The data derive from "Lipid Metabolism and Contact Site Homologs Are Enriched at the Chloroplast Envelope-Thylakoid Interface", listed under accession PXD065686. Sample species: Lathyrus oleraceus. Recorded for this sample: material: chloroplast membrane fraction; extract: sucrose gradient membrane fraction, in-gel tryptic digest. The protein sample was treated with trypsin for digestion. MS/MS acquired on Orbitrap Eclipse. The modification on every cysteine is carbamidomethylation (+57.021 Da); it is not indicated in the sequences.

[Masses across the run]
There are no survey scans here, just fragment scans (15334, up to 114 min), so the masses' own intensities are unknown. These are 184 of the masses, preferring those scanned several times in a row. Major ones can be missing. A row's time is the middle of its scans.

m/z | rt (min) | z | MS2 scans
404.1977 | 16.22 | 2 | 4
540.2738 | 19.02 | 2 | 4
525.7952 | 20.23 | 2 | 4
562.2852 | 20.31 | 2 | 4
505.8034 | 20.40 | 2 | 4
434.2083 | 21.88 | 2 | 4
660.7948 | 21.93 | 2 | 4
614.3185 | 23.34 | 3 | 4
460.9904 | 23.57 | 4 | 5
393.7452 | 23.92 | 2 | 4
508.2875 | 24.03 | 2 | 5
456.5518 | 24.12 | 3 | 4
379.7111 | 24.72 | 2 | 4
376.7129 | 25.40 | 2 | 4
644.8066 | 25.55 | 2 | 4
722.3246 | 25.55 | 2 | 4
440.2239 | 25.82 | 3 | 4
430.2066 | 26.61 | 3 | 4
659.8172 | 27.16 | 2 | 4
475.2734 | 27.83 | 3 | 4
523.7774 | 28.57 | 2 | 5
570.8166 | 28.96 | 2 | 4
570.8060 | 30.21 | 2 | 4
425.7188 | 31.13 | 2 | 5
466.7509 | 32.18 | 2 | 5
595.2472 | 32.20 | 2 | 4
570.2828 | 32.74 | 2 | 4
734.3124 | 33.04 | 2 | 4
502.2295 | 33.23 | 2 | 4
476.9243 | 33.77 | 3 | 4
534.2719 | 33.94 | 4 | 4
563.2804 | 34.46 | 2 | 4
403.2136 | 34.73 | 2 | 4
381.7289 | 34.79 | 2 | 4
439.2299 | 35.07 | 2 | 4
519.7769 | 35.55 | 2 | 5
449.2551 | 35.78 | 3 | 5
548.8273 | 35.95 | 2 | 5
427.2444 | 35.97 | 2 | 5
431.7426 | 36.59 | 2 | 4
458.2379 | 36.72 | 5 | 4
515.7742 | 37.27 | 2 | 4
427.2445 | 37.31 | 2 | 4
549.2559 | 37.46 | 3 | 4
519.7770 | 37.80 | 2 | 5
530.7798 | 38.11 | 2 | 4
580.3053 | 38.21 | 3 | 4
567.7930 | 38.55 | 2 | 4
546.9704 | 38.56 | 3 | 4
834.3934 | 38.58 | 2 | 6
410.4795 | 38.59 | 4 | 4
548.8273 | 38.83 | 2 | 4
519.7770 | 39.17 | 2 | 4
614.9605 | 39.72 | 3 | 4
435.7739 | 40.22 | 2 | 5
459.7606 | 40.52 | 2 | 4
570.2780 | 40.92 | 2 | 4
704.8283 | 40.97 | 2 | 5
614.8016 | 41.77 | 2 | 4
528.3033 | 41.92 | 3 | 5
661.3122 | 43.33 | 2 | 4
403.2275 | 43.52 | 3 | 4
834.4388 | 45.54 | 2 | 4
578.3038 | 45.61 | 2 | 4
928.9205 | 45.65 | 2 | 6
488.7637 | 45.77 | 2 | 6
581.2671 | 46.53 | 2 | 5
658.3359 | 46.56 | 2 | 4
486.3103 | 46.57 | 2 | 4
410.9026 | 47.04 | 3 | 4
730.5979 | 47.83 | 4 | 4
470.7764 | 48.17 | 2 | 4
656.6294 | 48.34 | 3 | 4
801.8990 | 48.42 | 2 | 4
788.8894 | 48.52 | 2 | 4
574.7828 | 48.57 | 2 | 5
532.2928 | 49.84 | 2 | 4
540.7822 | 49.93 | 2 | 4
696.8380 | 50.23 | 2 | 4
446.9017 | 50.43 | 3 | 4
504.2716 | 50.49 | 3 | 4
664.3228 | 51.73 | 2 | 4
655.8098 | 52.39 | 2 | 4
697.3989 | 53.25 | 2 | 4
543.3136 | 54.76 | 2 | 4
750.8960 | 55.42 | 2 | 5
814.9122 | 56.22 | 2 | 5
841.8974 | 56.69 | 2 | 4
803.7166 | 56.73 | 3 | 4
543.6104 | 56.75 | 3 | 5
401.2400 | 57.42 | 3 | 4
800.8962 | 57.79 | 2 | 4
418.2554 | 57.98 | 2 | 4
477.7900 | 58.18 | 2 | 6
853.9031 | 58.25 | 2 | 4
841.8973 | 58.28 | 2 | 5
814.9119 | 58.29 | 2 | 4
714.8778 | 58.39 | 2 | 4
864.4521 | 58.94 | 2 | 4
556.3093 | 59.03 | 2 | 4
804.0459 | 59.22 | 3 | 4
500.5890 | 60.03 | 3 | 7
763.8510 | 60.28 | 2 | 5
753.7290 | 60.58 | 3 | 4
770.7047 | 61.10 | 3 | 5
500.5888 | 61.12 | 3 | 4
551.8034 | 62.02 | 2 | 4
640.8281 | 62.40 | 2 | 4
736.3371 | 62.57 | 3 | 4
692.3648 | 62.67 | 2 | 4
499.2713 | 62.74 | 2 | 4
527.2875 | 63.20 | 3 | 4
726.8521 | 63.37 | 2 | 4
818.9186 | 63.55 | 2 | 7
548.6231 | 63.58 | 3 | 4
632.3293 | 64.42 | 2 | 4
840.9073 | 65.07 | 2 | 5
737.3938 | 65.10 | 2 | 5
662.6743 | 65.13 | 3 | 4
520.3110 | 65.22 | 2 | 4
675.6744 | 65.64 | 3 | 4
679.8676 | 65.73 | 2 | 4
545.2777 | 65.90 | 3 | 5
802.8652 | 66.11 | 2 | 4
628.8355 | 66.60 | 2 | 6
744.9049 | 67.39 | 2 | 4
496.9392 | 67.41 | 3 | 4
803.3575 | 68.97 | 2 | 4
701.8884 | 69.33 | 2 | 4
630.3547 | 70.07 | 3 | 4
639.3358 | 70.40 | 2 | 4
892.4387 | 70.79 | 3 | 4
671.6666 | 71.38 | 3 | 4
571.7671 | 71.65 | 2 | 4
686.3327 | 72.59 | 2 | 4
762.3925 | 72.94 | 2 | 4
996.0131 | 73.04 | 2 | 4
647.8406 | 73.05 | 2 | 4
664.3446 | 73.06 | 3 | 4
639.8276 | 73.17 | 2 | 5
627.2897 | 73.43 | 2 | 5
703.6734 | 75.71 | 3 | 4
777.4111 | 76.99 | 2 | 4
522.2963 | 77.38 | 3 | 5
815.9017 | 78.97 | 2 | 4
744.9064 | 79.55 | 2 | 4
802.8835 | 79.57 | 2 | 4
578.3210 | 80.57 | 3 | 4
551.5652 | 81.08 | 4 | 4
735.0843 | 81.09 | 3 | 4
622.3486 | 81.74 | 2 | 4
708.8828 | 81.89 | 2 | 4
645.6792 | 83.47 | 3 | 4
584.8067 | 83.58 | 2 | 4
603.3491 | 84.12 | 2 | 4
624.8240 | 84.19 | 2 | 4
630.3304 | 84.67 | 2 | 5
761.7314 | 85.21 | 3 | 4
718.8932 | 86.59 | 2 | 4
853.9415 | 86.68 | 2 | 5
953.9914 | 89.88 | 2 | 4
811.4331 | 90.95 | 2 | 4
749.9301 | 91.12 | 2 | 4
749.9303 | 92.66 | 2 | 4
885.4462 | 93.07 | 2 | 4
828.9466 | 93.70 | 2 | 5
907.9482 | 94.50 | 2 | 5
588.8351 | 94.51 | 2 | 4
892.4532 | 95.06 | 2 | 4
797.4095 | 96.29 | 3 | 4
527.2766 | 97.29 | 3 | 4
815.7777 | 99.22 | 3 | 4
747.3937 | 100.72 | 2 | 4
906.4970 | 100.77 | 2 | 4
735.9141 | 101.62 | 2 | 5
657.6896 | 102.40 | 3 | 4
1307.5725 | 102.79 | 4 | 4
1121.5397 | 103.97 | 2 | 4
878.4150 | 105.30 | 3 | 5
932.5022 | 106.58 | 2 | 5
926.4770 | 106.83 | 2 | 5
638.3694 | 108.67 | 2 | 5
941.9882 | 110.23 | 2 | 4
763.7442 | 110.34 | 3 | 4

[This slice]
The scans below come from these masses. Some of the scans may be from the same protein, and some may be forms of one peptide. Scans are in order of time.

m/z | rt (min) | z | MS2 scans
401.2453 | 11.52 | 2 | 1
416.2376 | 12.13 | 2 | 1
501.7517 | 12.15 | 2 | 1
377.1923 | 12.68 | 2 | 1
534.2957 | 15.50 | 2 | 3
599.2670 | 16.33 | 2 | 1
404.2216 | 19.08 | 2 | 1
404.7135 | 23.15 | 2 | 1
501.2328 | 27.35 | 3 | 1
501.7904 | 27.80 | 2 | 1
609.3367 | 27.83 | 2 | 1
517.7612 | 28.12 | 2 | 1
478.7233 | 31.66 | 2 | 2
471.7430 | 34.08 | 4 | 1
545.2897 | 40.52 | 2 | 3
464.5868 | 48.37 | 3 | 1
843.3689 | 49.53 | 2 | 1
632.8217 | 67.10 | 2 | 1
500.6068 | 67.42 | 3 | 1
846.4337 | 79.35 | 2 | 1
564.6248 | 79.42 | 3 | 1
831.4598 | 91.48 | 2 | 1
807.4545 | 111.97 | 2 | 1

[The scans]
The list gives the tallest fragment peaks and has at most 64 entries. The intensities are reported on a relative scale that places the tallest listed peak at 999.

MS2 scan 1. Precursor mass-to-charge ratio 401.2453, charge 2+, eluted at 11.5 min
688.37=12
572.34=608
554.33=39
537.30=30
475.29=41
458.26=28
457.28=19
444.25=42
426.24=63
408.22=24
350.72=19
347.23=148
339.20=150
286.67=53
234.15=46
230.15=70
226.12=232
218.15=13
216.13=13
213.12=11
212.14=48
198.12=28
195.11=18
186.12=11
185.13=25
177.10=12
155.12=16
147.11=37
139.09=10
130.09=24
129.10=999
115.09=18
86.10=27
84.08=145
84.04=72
Putative peptide: TKPQLSK
Confidence: firm, 99%
Other candidates: none close
Source protein: Uncharacterized protein (KIW84_071393, A0A9D4VKF0)
Peak labels: immonium Q-NH3 = 84.04; immonium K-NH3 = 84.08; immonium L/I = 86.10; y1-H2O+ = 129.10; y1-NH3+ = 130.09; y1+ = 147.11; b2-H2O+ = 212.14; b2-NH3+ = 213.12; y2-H2O+ = 216.13; b2+ = 230.15; y2+ = 234.15; y5++ = 286.67; internal-PQL = 339.20; y3+ = 347.23; y6++ = 350.72; internal-PQLS = 426.24; y4-H2O+ = 457.28; y4-NH3+ = 458.26; y4+ = 475.29; y5-H2O+ = 554.33; y5+ = 572.34

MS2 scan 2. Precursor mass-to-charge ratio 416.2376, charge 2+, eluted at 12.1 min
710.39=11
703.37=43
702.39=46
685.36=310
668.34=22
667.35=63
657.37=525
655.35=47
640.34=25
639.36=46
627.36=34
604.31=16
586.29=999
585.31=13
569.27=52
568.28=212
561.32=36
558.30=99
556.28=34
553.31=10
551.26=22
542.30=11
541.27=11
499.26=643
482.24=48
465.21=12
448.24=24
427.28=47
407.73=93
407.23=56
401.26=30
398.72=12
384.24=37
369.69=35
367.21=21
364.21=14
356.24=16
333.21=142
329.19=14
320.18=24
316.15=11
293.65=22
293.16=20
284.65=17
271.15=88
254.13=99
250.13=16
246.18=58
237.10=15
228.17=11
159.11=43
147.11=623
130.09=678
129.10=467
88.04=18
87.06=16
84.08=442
Putative peptide: NRIDSVK
Confidence: firm, 99%
Other candidates: none close
Source protein: ATP synthase gamma chain, chloroplastic (ATPC, P28552)
Peak labels: immonium K-NH3 = 84.08; a1+ = 87.06; immonium D = 88.04; y1-H2O+ = 129.10; y1-NH3+ = 130.09; y1+ = 147.11; y2-H2O+ = 228.17; y2+ = 246.18; b4++ = 250.13; b2-NH3+ = 254.13; b2+ = 271.15; b5-H2O++ = 284.65; b5++ = 293.65; internal-IDS = 316.15; y3+ = 333.21; a3+ = 356.24; b3-NH3+ = 367.21; b3+ = 384.24; p-H2O++ = 407.23; p-NH3++ = 407.73; y4+ = 448.24; b4-NH3+ = 482.24; b4+ = 499.26; a5+ = 558.30; y5+ = 561.32; b5-H2O+ = 568.28; b5-NH3+ = 569.27; b5+ = 586.29; a6+ = 657.37; b6-H2O+ = 667.35; b6-NH3+ = 668.34; b6+ = 685.36

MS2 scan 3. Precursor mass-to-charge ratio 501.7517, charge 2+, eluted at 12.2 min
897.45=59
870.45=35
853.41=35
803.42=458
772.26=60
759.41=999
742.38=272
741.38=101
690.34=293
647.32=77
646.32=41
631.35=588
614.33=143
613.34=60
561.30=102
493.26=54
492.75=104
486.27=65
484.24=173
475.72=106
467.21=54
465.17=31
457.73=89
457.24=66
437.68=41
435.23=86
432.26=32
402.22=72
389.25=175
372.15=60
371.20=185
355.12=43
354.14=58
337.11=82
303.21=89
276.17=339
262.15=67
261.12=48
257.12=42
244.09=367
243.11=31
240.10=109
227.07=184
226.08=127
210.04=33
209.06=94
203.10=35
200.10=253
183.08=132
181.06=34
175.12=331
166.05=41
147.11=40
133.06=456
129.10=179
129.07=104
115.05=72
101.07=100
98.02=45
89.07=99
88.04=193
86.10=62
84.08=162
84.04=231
Putative peptide: DQQQNLTR
Confidence: firm, 99%
Other candidates: none close
Source protein: Uncharacterized protein (KIW84_071393, A0A9D4VKF0)
Peak labels: immonium Q-NH3 = 84.04; immonium L/I = 86.10; a1+ = 88.04; immonium Q = 101.07; y1+ = 175.12; b2-H2O+ = 226.08; b2-NH3+ = 227.07; internal-QN = 243.11; b2+ = 244.09; internal-QQ = 257.12; y2+ = 276.17; b3-H2O+ = 354.14; b3-NH3+ = 355.12; y6-H2O++ = 371.20; b3+ = 372.15; y3+ = 389.25; y7-H2O++ = 435.23; internal-QNLT = 457.24; y4-NH3+ = 486.27; p-H2O++ = 492.75; y5-H2O+ = 613.34; y5-NH3+ = 614.33; y5+ = 631.35; y6-NH3+ = 742.38; y6+ = 759.41; y7-NH3+ = 870.45

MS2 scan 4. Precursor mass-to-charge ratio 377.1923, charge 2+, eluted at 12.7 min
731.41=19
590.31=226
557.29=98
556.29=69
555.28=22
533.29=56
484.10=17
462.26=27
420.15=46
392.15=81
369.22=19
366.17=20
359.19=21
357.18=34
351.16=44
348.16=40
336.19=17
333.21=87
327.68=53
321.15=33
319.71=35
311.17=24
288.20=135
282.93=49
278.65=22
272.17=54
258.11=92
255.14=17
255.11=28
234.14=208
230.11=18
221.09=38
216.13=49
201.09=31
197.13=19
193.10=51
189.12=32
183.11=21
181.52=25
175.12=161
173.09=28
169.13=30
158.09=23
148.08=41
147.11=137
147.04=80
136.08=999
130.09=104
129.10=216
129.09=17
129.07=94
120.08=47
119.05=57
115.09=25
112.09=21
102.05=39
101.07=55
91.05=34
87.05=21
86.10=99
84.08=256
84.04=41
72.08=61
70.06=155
Putative peptide: YGAEVSK
Confidence: firm, 99%
Other candidates: none close
Source protein: Embryo defective 2759 (KIW84_053394, A0A9D5AIR1)
Peak labels: immonium V = 72.08; immonium E-H2O = 84.04; immonium K-NH3 = 84.08; internal-GA-CO = 101.07; immonium E = 102.05; internal-GA = 129.07; y1-H2O+ = 129.10; y1-NH3+ = 130.09; immonium Y = 136.08; y1+ = 147.11; internal-AE-CO = 173.09; a2+ = 193.10; internal-AE = 201.09; y2-H2O+ = 216.13; b2+ = 221.09; y2+ = 234.14; internal-GAE = 258.11; y3+ = 333.21; internal-GAEV = 357.18; y4+ = 462.26; y5+ = 533.29; y6+ = 590.31

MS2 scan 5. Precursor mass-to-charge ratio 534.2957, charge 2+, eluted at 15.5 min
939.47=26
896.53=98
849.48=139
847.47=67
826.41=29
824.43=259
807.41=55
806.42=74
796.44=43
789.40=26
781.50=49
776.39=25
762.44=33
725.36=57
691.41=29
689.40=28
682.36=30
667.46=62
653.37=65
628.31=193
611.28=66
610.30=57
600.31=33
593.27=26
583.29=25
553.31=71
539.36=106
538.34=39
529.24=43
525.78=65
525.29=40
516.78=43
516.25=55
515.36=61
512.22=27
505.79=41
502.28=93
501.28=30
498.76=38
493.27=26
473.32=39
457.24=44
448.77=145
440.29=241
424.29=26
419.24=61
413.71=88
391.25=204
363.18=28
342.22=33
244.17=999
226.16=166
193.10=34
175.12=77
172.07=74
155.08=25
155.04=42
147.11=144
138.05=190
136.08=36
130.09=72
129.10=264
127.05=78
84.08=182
Putative peptide: not identified

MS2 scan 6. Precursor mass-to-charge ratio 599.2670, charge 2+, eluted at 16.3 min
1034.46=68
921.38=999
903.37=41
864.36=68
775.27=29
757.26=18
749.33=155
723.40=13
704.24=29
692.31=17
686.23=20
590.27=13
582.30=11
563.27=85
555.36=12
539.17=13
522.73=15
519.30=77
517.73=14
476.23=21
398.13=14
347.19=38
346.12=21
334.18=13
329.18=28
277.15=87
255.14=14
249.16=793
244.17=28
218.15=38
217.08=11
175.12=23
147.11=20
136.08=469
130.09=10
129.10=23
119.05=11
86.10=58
Putative peptide: YIGDGESEEAK
Confidence: firm, 99%
Other candidates: none close
Source protein: Fructose-bisphosphate aldolase 2, chloroplastic (Q01517)
Peak labels: immonium L/I = 86.10; y1-H2O+ = 129.10; y1-NH3+ = 130.09; immonium Y = 136.08; y1+ = 147.11; internal-ES = 217.08; y2+ = 218.15; a2+ = 249.16; b2+ = 277.15; y3-H2O+ = 329.18; b3+ = 334.18; internal-ESE = 346.12; y3+ = 347.19; y4+ = 476.23; y10++ = 517.73; y5+ = 563.27; y6+ = 692.31; y7+ = 749.33; y8+ = 864.36; y9-H2O+ = 903.37; y9+ = 921.38; y10+ = 1034.46

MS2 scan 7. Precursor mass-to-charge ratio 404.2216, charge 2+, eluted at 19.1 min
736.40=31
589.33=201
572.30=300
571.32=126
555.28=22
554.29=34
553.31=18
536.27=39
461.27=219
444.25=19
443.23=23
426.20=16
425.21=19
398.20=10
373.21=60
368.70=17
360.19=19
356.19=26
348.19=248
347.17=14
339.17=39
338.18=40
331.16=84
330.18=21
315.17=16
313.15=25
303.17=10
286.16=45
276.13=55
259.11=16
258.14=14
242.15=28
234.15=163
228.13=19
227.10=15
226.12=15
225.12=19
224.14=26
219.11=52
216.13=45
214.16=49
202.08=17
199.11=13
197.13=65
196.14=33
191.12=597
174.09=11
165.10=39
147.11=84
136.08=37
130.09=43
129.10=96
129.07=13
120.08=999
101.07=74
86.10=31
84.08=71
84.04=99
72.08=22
Putative peptide: AFQINSK
Confidence: firm, 99%
Other candidates: none close
Source protein: Protein TRIGALACTOSYLDIACYLGLYCEROL 2 (KIW84_020685, A0A9D5B2Y1)
Peak labels: immonium Q-NH3 = 84.04; immonium K-NH3 = 84.08; immonium L/I = 86.10; immonium Q = 101.07; immonium F = 120.08; y1-H2O+ = 129.10; y1-NH3+ = 130.09; y1+ = 147.11; internal-NS-CO = 174.09; a2+ = 191.12; internal-NS = 202.08; internal-QI-CO = 214.16; y2-H2O+ = 216.13; b2+ = 219.11; internal-IN = 228.13; y2+ = 234.15; internal-QI = 242.15; internal-FQ = 276.13; y5-H2O++ = 286.16; internal-INS = 315.17; y3-H2O+ = 330.18; y3-NH3+ = 331.16; b3+ = 347.17; y3+ = 348.19; internal-QIN = 356.19; y6-NH3++ = 360.19; y6++ = 368.70; b4-NH3+ = 443.23; y4-NH3+ = 444.25; y4+ = 461.27; y5-H2O+ = 571.32; y5-NH3+ = 572.30; y5+ = 589.33; y6+ = 736.40

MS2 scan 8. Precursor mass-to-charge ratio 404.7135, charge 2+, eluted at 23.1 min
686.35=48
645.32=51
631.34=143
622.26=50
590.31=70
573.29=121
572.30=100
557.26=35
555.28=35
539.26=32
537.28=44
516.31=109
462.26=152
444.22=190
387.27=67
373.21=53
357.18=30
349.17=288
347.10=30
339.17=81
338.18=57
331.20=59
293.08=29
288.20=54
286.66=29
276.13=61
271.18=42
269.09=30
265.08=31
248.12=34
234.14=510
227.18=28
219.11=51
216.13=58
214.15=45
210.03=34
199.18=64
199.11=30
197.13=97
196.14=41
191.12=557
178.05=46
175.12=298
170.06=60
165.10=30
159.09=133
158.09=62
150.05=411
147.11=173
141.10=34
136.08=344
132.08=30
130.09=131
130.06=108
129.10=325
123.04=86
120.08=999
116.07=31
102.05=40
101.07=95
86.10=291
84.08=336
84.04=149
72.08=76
Relative to scan 7, the neutral mass is about 0.98 Da heavier. Shared peaks include that scan's b2+, y1+ and y2+. Shifted by that mass: scan 7's y3+ to 349.17, y4+ to 462.26, y5+ to 590.31.
Putative peptide: AFQIN(+0.98)SK
Confidence: firm, 99%
Other candidates: none close
Source protein: Protein TRIGALACTOSYLDIACYLGLYCEROL 2 (KIW84_020685, A0A9D5B2Y1)
Peak labels: immonium Q-NH3 = 84.04; immonium K-NH3 = 84.08; immonium L/I = 86.10; immonium Q = 101.07; immonium F = 120.08; y1-H2O+ = 129.10; y1-NH3+ = 130.09; y1+ = 147.11; a2+ = 191.12; y2-H2O+ = 216.13; b2+ = 219.11; y2+ = 234.14; internal-FQ = 276.13; y5-H2O++ = 286.66; y3+ = 349.17; internal-QIN(+0.98) = 357.18; y4+ = 462.26; y5-H2O+ = 572.30; y5-NH3+ = 573.29; y5+ = 590.31

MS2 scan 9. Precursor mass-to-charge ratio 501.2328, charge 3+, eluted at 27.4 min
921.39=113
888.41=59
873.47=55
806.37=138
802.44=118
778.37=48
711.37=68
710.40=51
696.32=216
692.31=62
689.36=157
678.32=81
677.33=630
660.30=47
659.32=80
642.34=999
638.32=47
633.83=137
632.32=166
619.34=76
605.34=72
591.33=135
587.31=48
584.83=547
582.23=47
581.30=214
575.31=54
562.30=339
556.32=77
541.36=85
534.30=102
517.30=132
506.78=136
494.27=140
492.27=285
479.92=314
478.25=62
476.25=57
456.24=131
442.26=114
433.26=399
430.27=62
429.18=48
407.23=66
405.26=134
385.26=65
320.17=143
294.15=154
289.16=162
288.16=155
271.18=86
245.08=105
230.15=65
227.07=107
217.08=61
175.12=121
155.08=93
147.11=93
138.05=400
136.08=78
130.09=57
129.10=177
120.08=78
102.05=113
Putative peptide: RYLEDEDSSLM(+15.99)K
Confidence: firm, 99%
Other candidates: none close
Source protein: Uncharacterized protein (KIW84_032378, A0A9D5AWI5)
Peak labels: immonium E = 102.05; y1-H2O+ = 129.10; y1-NH3+ = 130.09; immonium Y = 136.08; y1+ = 147.11; y2-CH4SO+ = 230.15; internal-SSL = 288.16; y2+ = 294.15; b2+ = 320.17; a3+ = 405.26; y3+ = 407.23; y4-CH4SO+ = 430.27; b3+ = 433.26; y4+ = 494.27; y5-CH4SO+ = 517.30; a4+ = 534.30; b4+ = 562.30; y5+ = 581.30; y6-CH4SO+ = 632.32; b5-H2O+ = 659.32; b5-NH3+ = 660.30; b5+ = 677.33; y6-H2O+ = 678.32; y6+ = 696.32; a6+ = 778.37; b6+ = 806.37; b7+ = 921.39

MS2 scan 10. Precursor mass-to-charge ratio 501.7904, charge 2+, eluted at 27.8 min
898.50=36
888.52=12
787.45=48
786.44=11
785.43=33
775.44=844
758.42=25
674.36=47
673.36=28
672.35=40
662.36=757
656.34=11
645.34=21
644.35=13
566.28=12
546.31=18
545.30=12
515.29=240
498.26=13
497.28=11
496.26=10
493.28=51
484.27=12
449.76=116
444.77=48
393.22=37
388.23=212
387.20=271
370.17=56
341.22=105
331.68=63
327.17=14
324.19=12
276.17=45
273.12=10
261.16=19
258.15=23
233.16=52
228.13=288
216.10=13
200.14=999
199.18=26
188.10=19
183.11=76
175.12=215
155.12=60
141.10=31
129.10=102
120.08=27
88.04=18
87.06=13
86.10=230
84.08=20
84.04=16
Putative peptide: NIIFKPDR
Confidence: firm, 99%
Other candidates: none close
Source protein: Cyanobacterial aminoacyl-tRNA synthetase CAAD domain-containing protein (KIW84_030058, A0A9D4XS07)
Peak labels: immonium K-NH3 = 84.08; immonium L/I = 86.10; a1+ = 87.06; immonium D = 88.04; immonium F = 120.08; y1+ = 175.12; a2+ = 200.14; b2+ = 228.13; internal-IF-CO = 233.16; y4++ = 258.15; internal-IF = 261.16; y2-NH3+ = 273.12; internal-FK = 276.17; b3-NH3+ = 324.19; y5++ = 331.68; b3+ = 341.22; y3-NH3+ = 370.17; y3+ = 387.20; y6++ = 388.23; y7++ = 444.77; p-NH3++ = 493.28; y4-H2O+ = 497.28; y4-NH3+ = 498.26; y4+ = 515.29; y5-H2O+ = 644.35; y5-NH3+ = 645.34; y5+ = 662.36; y6-NH3+ = 758.42; y6+ = 775.44

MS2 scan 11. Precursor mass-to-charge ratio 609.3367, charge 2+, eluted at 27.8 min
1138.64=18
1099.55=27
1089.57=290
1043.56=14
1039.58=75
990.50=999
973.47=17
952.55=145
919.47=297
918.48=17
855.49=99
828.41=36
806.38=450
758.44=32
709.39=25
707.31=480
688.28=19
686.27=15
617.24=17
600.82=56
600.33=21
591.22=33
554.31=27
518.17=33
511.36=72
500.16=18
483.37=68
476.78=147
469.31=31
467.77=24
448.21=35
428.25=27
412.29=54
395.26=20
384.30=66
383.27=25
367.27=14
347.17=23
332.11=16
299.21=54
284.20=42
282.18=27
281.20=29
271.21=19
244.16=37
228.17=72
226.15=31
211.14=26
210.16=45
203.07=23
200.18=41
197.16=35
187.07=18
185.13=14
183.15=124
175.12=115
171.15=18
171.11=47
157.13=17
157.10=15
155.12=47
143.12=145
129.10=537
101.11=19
Putative peptide: KVALVVCTGDR
Confidence: firm, 99%
Other candidates: none close
Source protein: ATP synthase gamma chain, chloroplastic (ATPC, P28552)
Peak labels: a1+ = 101.11; internal-AL-CO = 157.13; y1+ = 175.12; internal-AL = 185.13; a2+ = 200.18; b2-H2O+ = 210.16; b2-NH3+ = 211.14; b2+ = 228.17; a3+ = 271.21; b3-H2O+ = 281.20; b3-NH3+ = 282.18; internal-VAL = 284.20; b3+ = 299.21; y3+ = 347.17; internal-VALV = 383.27; a4+ = 384.30; b4-NH3+ = 395.26; b4+ = 412.29; y4+ = 448.21; a5+ = 483.37; b5+ = 511.36; y5-NH3+ = 591.22; p-H2O++ = 600.33; y6+ = 707.31; y7+ = 806.38; y8+ = 919.47; y9-NH3+ = 973.47; y9+ = 990.50; b10+ = 1043.56; y10+ = 1089.57
Probably co-isolated: AVSDEGEVSPPSTTPKPK, 3+, precursor 609.31. Ions: b2+ = 171.11; y2+ = 244.16; y4+ = 469.31; b7+ = 688.28; y7+ = 758.44; y8+ = 855.49; y9+ = 952.55; y10+ = 1039.58; y11+ = 1138.64

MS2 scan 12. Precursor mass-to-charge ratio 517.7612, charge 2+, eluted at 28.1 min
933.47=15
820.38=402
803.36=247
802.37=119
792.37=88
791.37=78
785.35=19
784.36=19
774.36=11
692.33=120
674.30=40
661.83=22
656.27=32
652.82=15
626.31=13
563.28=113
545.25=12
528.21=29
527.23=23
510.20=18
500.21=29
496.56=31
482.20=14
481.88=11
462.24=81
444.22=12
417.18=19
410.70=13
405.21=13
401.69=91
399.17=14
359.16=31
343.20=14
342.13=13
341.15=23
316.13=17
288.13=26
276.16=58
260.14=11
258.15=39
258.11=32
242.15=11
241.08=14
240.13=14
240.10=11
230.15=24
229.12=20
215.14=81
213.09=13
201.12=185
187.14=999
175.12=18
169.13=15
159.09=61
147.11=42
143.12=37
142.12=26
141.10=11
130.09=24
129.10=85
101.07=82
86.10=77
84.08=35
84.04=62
Putative peptide: TIQETWEK
Confidence: firm, 99%
Other candidates: none close
Source protein: Cyanobacterial aminoacyl-tRNA synthetase CAAD domain-containing protein (KIW84_030058, A0A9D4XS07)
Peak labels: immonium E-H2O = 84.04; immonium K-NH3 = 84.08; immonium L/I = 86.10; immonium Q = 101.07; y1-H2O+ = 129.10; y1-NH3+ = 130.09; y1+ = 147.11; immonium W = 159.09; a2+ = 187.14; b2+ = 215.14; internal-QE-H2O = 240.10; internal-IQ = 242.15; internal-QE = 258.11; y2-H2O+ = 258.15; internal-TW-CO = 260.14; y2+ = 276.16; internal-TW = 288.13; internal-WE = 316.13; internal-QET-H2O = 341.15; b3+ = 343.20; internal-QET = 359.16; internal-ETW-H2O = 399.17; y6-H2O++ = 401.69; y6++ = 410.70; internal-ETW = 417.18; y3-H2O+ = 444.22; y3+ = 462.24; y4+ = 563.28; y5+ = 692.33; y6-H2O+ = 802.37; y6-NH3+ = 803.36; y6+ = 820.38; y7+ = 933.47

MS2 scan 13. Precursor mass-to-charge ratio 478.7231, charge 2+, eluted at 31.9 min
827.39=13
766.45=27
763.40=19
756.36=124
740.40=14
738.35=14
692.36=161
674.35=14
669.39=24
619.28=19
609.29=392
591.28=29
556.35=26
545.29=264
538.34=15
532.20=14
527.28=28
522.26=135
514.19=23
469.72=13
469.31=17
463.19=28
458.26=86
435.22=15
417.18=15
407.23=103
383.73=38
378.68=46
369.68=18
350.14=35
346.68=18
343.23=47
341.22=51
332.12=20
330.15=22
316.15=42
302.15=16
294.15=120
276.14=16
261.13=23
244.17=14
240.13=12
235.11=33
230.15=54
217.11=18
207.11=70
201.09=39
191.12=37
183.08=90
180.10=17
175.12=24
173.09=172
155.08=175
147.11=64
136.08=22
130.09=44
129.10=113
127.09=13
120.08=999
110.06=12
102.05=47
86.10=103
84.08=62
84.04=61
Putative peptide: EAFSDLM(+15.99)K
Confidence: firm, 99%
Other candidates: none close
Source protein: Uncharacterized protein (KIW84_050406, A0A9D5AC14)
Peak labels: immonium E-H2O = 84.04; immonium K-NH3 = 84.08; immonium L/I = 86.10; a1+ = 102.05; immonium F = 120.08; y1-H2O+ = 129.10; y1-NH3+ = 130.09; y1+ = 147.11; a2+ = 173.09; b2-H2O+ = 183.08; b2+ = 201.09; internal-FS-CO = 207.11; y2-CH4SO+ = 230.15; internal-FS = 235.11; internal-LM(+15.99) = 261.13; y2-H2O+ = 276.14; y2+ = 294.15; internal-SDL = 316.15; b3-H2O+ = 330.15; internal-FSD-H2O = 332.12; y3-CH4SO+ = 343.23; y6-CH4SO++ = 346.68; internal-FSD = 350.14; y6-H2O++ = 369.68; y6++ = 378.68; y3+ = 407.23; y4-CH4SO+ = 458.26; internal-SDLM(+15.99) = 463.19; y4+ = 522.26; b5-H2O+ = 532.20; y5-CH4SO+ = 545.29; y5-H2O+ = 591.28; y5+ = 609.29; y6-CH4SO+ = 692.36; y6-H2O+ = 738.35; y6+ = 756.36; y7-CH4SO+ = 763.40; y7+ = 827.39

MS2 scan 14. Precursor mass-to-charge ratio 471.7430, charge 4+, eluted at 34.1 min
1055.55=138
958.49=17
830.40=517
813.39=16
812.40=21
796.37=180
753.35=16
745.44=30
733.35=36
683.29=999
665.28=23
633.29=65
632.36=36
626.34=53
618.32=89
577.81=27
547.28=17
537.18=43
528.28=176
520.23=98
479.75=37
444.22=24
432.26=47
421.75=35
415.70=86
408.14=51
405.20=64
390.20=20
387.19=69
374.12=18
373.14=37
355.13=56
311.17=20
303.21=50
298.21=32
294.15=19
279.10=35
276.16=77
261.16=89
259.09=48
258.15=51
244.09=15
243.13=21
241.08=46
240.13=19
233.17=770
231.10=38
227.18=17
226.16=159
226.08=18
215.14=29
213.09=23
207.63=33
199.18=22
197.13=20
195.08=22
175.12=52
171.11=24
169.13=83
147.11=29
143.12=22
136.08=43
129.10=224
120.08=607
Putative peptide: not identified

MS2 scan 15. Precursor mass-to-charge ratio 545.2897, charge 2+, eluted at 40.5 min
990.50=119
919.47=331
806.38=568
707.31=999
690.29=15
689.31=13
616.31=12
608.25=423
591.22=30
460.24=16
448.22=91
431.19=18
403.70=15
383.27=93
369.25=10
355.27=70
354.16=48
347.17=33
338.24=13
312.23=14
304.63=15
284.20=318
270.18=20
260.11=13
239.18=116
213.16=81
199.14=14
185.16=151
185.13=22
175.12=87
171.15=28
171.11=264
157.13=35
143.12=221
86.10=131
Compared with scan 11, this peptide measures about 128.09 Da lighter. Recurring here: that scan's y1+, y3+, y4+, y6+, y7+, y8+ and y9+. Moved by the same mass: scan 11's b3+ to 171.11 (b2+ here), b4+ to 284.20 (b3+ here), b5+ to 383.27 (b4+ here).
Putative peptide: VALVVCTGDR
Confidence: firm, 99%
Other candidates: none close
Source protein: ATP synthase gamma chain, chloroplastic (ATPC, P28552)
Peak labels: immonium L/I = 86.10; a2+ = 143.12; internal-AL-CO = 157.13; b2+ = 171.11; internal-VV-CO = 171.15; y1+ = 175.12; internal-AL = 185.13; internal-LV-CO = 185.16; internal-VV = 199.14; internal-LV = 213.16; internal-VC = 260.11; b3+ = 284.20; y5++ = 304.63; internal-LVV = 312.23; y3+ = 347.17; y6++ = 354.16; a4+ = 355.27; b4+ = 383.27; y7++ = 403.70; y4-NH3+ = 431.19; y4+ = 448.22; y8++ = 460.24; y5-NH3+ = 591.22; y5+ = 608.25; y6-H2O+ = 689.31; y6-NH3+ = 690.29; y6+ = 707.31; y7+ = 806.38; y8+ = 919.47; y9+ = 990.50

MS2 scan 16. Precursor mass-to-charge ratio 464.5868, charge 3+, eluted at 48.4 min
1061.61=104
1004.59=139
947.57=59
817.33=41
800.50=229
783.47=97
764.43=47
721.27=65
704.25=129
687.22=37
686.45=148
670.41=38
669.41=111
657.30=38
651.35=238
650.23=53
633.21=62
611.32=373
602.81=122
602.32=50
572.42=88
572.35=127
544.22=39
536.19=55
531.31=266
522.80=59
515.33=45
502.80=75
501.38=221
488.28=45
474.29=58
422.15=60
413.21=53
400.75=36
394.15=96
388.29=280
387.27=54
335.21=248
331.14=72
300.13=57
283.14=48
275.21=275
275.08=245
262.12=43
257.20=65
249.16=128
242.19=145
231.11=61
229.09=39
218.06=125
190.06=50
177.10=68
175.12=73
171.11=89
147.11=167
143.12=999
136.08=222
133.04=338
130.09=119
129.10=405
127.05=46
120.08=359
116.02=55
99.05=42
Putative peptide: GLCGGFNNAILKK
Confidence: firm, 99%
Other candidates: none close
Source protein: ATP synthase gamma chain, chloroplastic (ATPC, P28552)
Peak labels: immonium F = 120.08; y1-H2O+ = 129.10; y1-NH3+ = 130.09; immonium C(cam) = 133.04; a2+ = 143.12; y1+ = 147.11; b2+ = 171.11; internal-CG-CO = 190.06; internal-CG = 218.06; internal-NN = 229.09; internal-LK = 242.19; y2-H2O+ = 257.20; internal-FN = 262.12; internal-CGG = 275.08; y2+ = 275.21; internal-NNA = 300.13; b3+ = 331.14; y3+ = 388.29; y7++ = 400.75; internal-NNAI = 413.21; internal-CGGF = 422.15; y8++ = 474.29; y4+ = 501.38; y9++ = 502.80; y10-NH3++ = 522.80; y10++ = 531.31; y11-NH3++ = 602.81; y11++ = 611.32; y6+ = 686.45; y7-NH3+ = 783.47; y7+ = 800.50; y8+ = 947.57; y9+ = 1004.59; y10+ = 1061.61

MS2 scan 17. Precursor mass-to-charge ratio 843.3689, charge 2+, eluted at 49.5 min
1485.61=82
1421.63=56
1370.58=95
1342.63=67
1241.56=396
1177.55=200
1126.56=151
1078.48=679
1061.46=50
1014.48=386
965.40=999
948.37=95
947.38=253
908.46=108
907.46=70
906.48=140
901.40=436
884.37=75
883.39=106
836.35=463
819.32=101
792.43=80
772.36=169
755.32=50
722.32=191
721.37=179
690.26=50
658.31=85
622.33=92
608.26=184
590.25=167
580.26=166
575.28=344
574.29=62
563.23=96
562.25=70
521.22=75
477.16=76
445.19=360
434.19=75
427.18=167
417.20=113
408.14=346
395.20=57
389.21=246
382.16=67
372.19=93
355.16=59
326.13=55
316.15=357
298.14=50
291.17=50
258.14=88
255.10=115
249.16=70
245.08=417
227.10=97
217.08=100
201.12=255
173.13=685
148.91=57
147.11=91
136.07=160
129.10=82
Putative peptide: SLDEYIENM(+15.99)GENQK
Confidence: firm, 99%
Other candidates: none close
Source protein: Histidine kinase/HSP90-like ATPase domain-containing protein (KIW84_022757, A0A9D4YFN9)
Peak labels: y1-H2O+ = 129.10; immonium Y = 136.07; y1+ = 147.11; a2+ = 173.13; b2+ = 201.12; internal-DE-CO = 217.08; internal-DE = 245.08; y2-NH3+ = 258.14; b3-H2O+ = 298.14; b3+ = 316.15; y3-NH3+ = 372.19; y3+ = 389.21; internal-DEY = 408.14; a4+ = 417.20; b4-H2O+ = 427.18; b4+ = 445.19; internal-LDEY = 521.22; y5+ = 575.28; a5+ = 580.26; b5-H2O+ = 590.25; b5+ = 608.26; y6-CH4SO+ = 658.31; y7-CH4SO+ = 772.36; y7-NH3+ = 819.32; y7+ = 836.35; y8-CH4SO+ = 901.40; y8-NH3+ = 948.37; y8+ = 965.40; y9-CH4SO+ = 1014.48; y9-NH3+ = 1061.46; y9+ = 1078.48; y10-CH4SO+ = 1177.55; y10+ = 1241.56; y11+ = 1370.58; y12+ = 1485.61

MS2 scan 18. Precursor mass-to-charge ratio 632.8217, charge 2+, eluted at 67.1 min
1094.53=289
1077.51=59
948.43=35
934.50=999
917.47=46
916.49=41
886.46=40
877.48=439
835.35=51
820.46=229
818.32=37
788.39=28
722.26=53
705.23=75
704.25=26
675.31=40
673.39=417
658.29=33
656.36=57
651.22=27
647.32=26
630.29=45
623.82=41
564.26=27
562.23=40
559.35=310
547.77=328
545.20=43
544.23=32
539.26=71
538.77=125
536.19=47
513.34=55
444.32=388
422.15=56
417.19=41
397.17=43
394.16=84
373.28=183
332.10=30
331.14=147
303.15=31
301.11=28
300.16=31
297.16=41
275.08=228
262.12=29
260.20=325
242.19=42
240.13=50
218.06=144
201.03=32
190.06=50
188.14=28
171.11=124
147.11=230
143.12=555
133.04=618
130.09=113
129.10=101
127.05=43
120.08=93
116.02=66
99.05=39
Relative to scan 16, this peptide measures about 127.11 Da lighter. The peaks in common include scan 16's b2+, b3+ and y1+. Moved by the same mass: scan 16's y6+ to 559.35 (y5+ here), y7+ to 673.39 (y6+ here), y8+ to 820.46 (y7+ here), y9+ to 877.48 (y8+ here), y10+ to 934.50 (y9+ here).
Putative peptide: GLCGGFNN(+0.98)AILK
Confidence: firm, 98%
Other candidates: none close
Source protein: ATP synthase gamma chain, chloroplastic (ATPC, P28552)
Peak labels: immonium F = 120.08; y1-H2O+ = 129.10; y1-NH3+ = 130.09; immonium C(cam) = 133.04; a2+ = 143.12; y1+ = 147.11; b2+ = 171.11; internal-CG-CO = 190.06; internal-CG = 218.06; y2-H2O+ = 242.19; y2+ = 260.20; internal-FN = 262.12; internal-CGG = 275.08; internal-N(+0.98)AI = 300.16; internal-NN(+0.98)A = 301.11; a3+ = 303.15; b3+ = 331.14; y3+ = 373.28; internal-CGGF = 422.15; y4+ = 444.32; y10-NH3++ = 539.26; y10++ = 547.77; y5+ = 559.35; p-H2O++ = 623.82; y6-NH3+ = 656.36; y6+ = 673.39; y7+ = 820.46; y8+ = 877.48; y9-NH3+ = 917.47; y9+ = 934.50; y10-NH3+ = 1077.51; y10+ = 1094.53

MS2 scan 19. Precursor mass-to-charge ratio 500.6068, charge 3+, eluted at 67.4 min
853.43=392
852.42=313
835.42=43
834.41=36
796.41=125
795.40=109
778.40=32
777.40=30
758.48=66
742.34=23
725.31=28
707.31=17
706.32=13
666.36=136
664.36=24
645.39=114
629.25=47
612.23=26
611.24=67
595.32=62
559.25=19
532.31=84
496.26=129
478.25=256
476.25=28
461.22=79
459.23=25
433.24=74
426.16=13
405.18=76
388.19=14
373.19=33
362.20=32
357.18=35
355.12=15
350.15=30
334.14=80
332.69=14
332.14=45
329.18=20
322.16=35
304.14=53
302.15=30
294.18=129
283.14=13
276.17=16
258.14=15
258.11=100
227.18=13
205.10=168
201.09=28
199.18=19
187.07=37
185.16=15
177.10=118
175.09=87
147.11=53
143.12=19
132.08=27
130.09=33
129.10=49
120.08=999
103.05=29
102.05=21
Putative peptide: EENANALILVASQK
Confidence: good, 90%
Other candidates: none close
Source protein: Probable sodium/metabolite cotransporter BASS4, chloroplastic (KIW84_062931, A0A9D4W844)
Peak labels: a1+ = 102.05; y1-H2O+ = 129.10; y1-NH3+ = 130.09; y1+ = 147.11; y2-NH3+ = 258.14; b3-H2O+ = 355.12; y3+ = 362.20; b4-H2O+ = 426.16; y4+ = 433.24; y5+ = 532.31; b6-H2O+ = 611.24; b6-NH3+ = 612.23; b6+ = 629.25; y6+ = 645.39; b7-NH3+ = 725.31; b7+ = 742.34; y7+ = 758.48

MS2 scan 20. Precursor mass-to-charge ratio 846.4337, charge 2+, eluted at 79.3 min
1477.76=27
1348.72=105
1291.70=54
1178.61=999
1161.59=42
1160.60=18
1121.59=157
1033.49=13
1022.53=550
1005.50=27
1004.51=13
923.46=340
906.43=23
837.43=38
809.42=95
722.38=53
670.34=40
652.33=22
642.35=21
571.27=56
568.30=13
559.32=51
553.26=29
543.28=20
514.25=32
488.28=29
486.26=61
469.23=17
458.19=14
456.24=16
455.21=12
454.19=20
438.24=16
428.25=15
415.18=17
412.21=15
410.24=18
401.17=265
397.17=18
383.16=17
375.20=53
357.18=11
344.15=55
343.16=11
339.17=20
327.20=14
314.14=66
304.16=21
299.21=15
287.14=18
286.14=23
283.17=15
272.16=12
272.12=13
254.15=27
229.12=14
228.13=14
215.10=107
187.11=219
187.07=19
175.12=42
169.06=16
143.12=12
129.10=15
Putative peptide: DVEGIGVVNSYALAER
Confidence: firm, 99%
Other candidates: none close
Source protein: Protein TRIGALACTOSYLDIACYLGLYCEROL 2 (KIW84_020685, A0A9D5B2Y1)
Peak labels: internal-EG-H2O = 169.06; y1+ = 175.12; internal-EG = 187.07; a2+ = 187.11; b2+ = 215.10; internal-GIG = 228.13; internal-VE = 229.12; internal-VEG = 286.14; y2-NH3+ = 287.14; y2+ = 304.16; internal-GIGV = 327.20; b3+ = 344.15; internal-EGIG = 357.18; y3+ = 375.20; b4-H2O+ = 383.16; b4+ = 401.17; a5+ = 486.26; y4+ = 488.28; b5+ = 514.25; a6+ = 543.28; b6-H2O+ = 553.26; y5+ = 559.32; b6+ = 571.27; a7+ = 642.35; b7-H2O+ = 652.33; b7+ = 670.34; y6+ = 722.38; y7+ = 809.42; p-H2O++ = 837.43; y8-NH3+ = 906.43; y8+ = 923.46; y9-H2O+ = 1004.51; y9-NH3+ = 1005.50; y9+ = 1022.53; y10+ = 1121.59; y11-H2O+ = 1160.60; y11-NH3+ = 1161.59; y11+ = 1178.61; y12+ = 1291.70; y13+ = 1348.72; y14+ = 1477.76

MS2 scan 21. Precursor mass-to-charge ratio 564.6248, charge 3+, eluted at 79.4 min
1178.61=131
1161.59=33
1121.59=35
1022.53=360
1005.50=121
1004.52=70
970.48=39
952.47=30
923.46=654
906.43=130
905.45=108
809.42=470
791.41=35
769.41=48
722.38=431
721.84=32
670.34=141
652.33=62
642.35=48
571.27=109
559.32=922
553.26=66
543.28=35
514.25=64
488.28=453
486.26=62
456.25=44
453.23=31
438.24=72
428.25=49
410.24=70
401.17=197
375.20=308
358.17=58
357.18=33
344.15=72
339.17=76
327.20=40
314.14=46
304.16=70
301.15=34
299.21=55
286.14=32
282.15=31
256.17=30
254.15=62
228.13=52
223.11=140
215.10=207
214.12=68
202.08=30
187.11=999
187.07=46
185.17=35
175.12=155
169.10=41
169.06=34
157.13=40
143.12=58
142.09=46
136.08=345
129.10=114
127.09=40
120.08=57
The same neutral mass as scan 20, in a different charge state and at about the same time. Shared peaks include scan 20's y4+, y5+, y6+, y7+, y8+, y9+, y10+ and y11+.
Putative peptide: DVEGIGVVNSYALAER
Confidence: firm, 99%
Other candidates: none close
Source protein: Protein TRIGALACTOSYLDIACYLGLYCEROL 2 (KIW84_020685, A0A9D5B2Y1)
Peak labels: immonium Y = 136.08; internal-EG-H2O = 169.06; y1+ = 175.12; internal-EG = 187.07; a2+ = 187.11; internal-NS = 202.08; internal-VN = 214.12; b2+ = 215.10; internal-GIG = 228.13; internal-GVV = 256.17; internal-VEG = 286.14; internal-VNS = 301.15; y2+ = 304.16; internal-GIGV = 327.20; b3+ = 344.15; internal-EGIG = 357.18; y3-NH3+ = 358.17; y3+ = 375.20; b4+ = 401.17; y8-H2O++ = 453.23; a5+ = 486.26; y4+ = 488.28; b5+ = 514.25; a6+ = 543.28; b6-H2O+ = 553.26; y5+ = 559.32; b6+ = 571.27; a7+ = 642.35; b7-H2O+ = 652.33; b7+ = 670.34; y6+ = 722.38; b8+ = 769.41; y7-H2O+ = 791.41; y7+ = 809.42; y8-H2O+ = 905.45; y8-NH3+ = 906.43; y8+ = 923.46; b10-H2O+ = 952.47; b10+ = 970.48; y9-H2O+ = 1004.52; y9-NH3+ = 1005.50; y9+ = 1022.53; y10+ = 1121.59; y11-NH3+ = 1161.59; y11+ = 1178.61

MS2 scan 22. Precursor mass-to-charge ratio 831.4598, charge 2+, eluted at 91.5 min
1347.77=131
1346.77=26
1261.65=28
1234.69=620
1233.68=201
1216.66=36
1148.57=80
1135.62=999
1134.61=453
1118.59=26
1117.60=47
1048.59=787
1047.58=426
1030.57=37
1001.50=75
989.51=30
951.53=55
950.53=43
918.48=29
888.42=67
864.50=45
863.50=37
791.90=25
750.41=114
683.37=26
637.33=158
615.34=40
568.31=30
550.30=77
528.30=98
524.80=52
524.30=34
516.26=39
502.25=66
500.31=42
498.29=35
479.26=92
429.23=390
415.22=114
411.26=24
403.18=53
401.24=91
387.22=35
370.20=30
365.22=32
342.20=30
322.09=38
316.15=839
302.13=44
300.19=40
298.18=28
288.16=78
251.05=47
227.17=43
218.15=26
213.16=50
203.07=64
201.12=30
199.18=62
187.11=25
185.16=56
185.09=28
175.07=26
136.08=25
Putative peptide: SDIIVSPSILSANFAK
Confidence: firm, 99%
Other candidates: none close
Source protein: ribulose-phosphate 3-epimerase (Q8S4X2)
Peak labels: a2+ = 175.07; internal-SP = 185.09; internal-IV-CO = 185.16; internal-VS = 187.11; internal-II-CO = 199.18; y2-NH3+ = 201.12; b2+ = 203.07; internal-IV = 213.16; y2+ = 218.15; internal-II = 227.17; a3+ = 288.16; internal-PSI = 298.18; internal-IVS = 300.19; b3+ = 316.15; internal-DII = 342.20; y3+ = 365.22; a4+ = 401.24; internal-PSIL = 411.26; b4+ = 429.23; y4+ = 479.26; internal-PSILS = 498.29; a5+ = 500.31; y10++ = 524.30; b5+ = 528.30; y5+ = 550.30; b6+ = 615.34; y6+ = 637.33; y7+ = 750.41; y8+ = 863.50; y9+ = 950.53; y10+ = 1047.58; y11+ = 1134.61; y12-NH3+ = 1216.66; y12+ = 1233.68; y13+ = 1346.77

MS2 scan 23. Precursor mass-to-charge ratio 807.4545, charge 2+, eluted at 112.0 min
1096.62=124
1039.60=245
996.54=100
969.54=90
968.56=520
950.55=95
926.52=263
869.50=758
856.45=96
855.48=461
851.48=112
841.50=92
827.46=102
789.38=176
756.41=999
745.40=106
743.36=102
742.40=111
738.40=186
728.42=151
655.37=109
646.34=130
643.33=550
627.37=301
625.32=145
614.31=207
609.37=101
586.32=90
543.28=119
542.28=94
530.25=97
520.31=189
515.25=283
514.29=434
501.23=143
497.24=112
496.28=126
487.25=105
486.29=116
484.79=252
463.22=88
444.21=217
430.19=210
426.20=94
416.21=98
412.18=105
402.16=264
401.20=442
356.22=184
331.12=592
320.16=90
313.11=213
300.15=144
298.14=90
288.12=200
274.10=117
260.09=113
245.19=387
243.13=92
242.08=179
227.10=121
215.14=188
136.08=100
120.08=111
Putative peptide: ITGEILEIVAGSDALI
Confidence: firm, 99%
Other candidates: none close
Source protein: a variant or close relative of ATP synthase gamma chain, chloroplastic (ATPC, P28552)
Peak labels: b2+ = 215.14; internal-GSD-H2O = 242.08; internal-EI = 243.13; y2+ = 245.19; internal-GSD = 260.09; internal-SDA = 274.10; internal-TGE = 288.12; internal-GEI = 300.15; internal-AGSD = 331.12; internal-EIL = 356.22; b4+ = 401.20; a5+ = 486.29; b5-H2O+ = 496.28; b5+ = 514.29; b6+ = 627.37; y7+ = 646.34; a7+ = 728.42; b7-H2O+ = 738.40; y8+ = 745.40; b7+ = 756.41; a8+ = 841.50; b8-H2O+ = 851.48; b8+ = 869.50; b9-H2O+ = 950.55; b9+ = 968.56; b10+ = 1039.60; b11+ = 1096.62

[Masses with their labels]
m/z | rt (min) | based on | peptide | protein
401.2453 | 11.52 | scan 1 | TKPQLSK | Uncharacterized protein (A0A9D4VKF0)
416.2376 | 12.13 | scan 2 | NRIDSVK | ATPC
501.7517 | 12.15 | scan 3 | DQQQNLTR | Uncharacterized protein (A0A9D4VKF0)
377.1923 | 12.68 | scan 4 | YGAEVSK | Embryo defective 2759 (A0A9D5AIR1)
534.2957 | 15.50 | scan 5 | unlabelled | -
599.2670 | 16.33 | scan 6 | YIGDGESEEAK | Fructose-bisphosphate aldolase 2, chloroplastic (Q01517)
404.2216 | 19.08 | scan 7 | AFQINSK | Protein TRIGALACTOSYLDIACYLGLYCEROL 2 (A0A9D5B2Y1)
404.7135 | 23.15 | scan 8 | AFQIN(+0.98)SK | Protein TRIGALACTOSYLDIACYLGLYCEROL 2 (A0A9D5B2Y1)
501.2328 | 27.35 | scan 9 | RYLEDEDSSLM(+15.99)K | Uncharacterized protein (A0A9D5AWI5)
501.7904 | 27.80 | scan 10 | NIIFKPDR | Cyanobacterial aminoacyl-tRNA synthetase CAAD domain-containing protein (A0A9D4XS07)
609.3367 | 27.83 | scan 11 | KVALVVCTGDR | ATPC
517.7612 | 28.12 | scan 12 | TIQETWEK | Cyanobacterial aminoacyl-tRNA synthetase CAAD domain-containing protein (A0A9D4XS07)
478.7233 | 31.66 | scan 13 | EAFSDLM(+15.99)K | Uncharacterized protein (A0A9D5AC14)
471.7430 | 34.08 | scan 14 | unlabelled | -
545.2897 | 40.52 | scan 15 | VALVVCTGDR | ATPC
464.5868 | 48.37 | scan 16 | GLCGGFNNAILKK | ATPC
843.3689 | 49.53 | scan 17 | SLDEYIENM(+15.99)GENQK | Histidine kinase/HSP90-like ATPase domain-containing protein (A0A9D4YFN9)
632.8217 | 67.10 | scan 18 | GLCGGFNN(+0.98)AILK | ATPC
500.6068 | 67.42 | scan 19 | EENANALILVASQK | Probable sodium/metabolite cotransporter BASS4, chloroplastic (A0A9D4W844)
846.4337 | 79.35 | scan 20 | DVEGIGVVNSYALAER | Protein TRIGALACTOSYLDIACYLGLYCEROL 2 (A0A9D5B2Y1)
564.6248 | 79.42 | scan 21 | DVEGIGVVNSYALAER | Protein TRIGALACTOSYLDIACYLGLYCEROL 2 (A0A9D5B2Y1)
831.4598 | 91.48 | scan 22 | SDIIVSPSILSANFAK | ribulose-phosphate 3-epimerase (Q8S4X2)
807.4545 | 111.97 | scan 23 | ITGEILEIVAGSDALI | a variant or close relative of ATPC

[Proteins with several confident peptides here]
- Scans 1 and 3: 2 peptides of Uncharacterized protein (KIW84_071393, A0A9D4VKF0). These scans cover residues 278-292 of its 333 residues.
- Scans 2, 11, 15, 16, 18 and 23: 6 peptides of ATP synthase gamma chain, chloroplastic (ATPC, P28552) or of its close relatives.
- Scans 7, 8, 20 and 21: 2 peptides of Protein TRIGALACTOSYLDIACYLGLYCEROL 2 (KIW84_020685, A0A9D5B2Y1). These scans cover residues 120-126 and 254-269 of its 387 residues.
- Scans 10 and 12: 2 peptides of Cyanobacterial aminoacyl-tRNA synthetase CAAD domain-containing protein (KIW84_030058, A0A9D4XS07). These scans cover residues 101-108 and 161-168 of its 187 residues.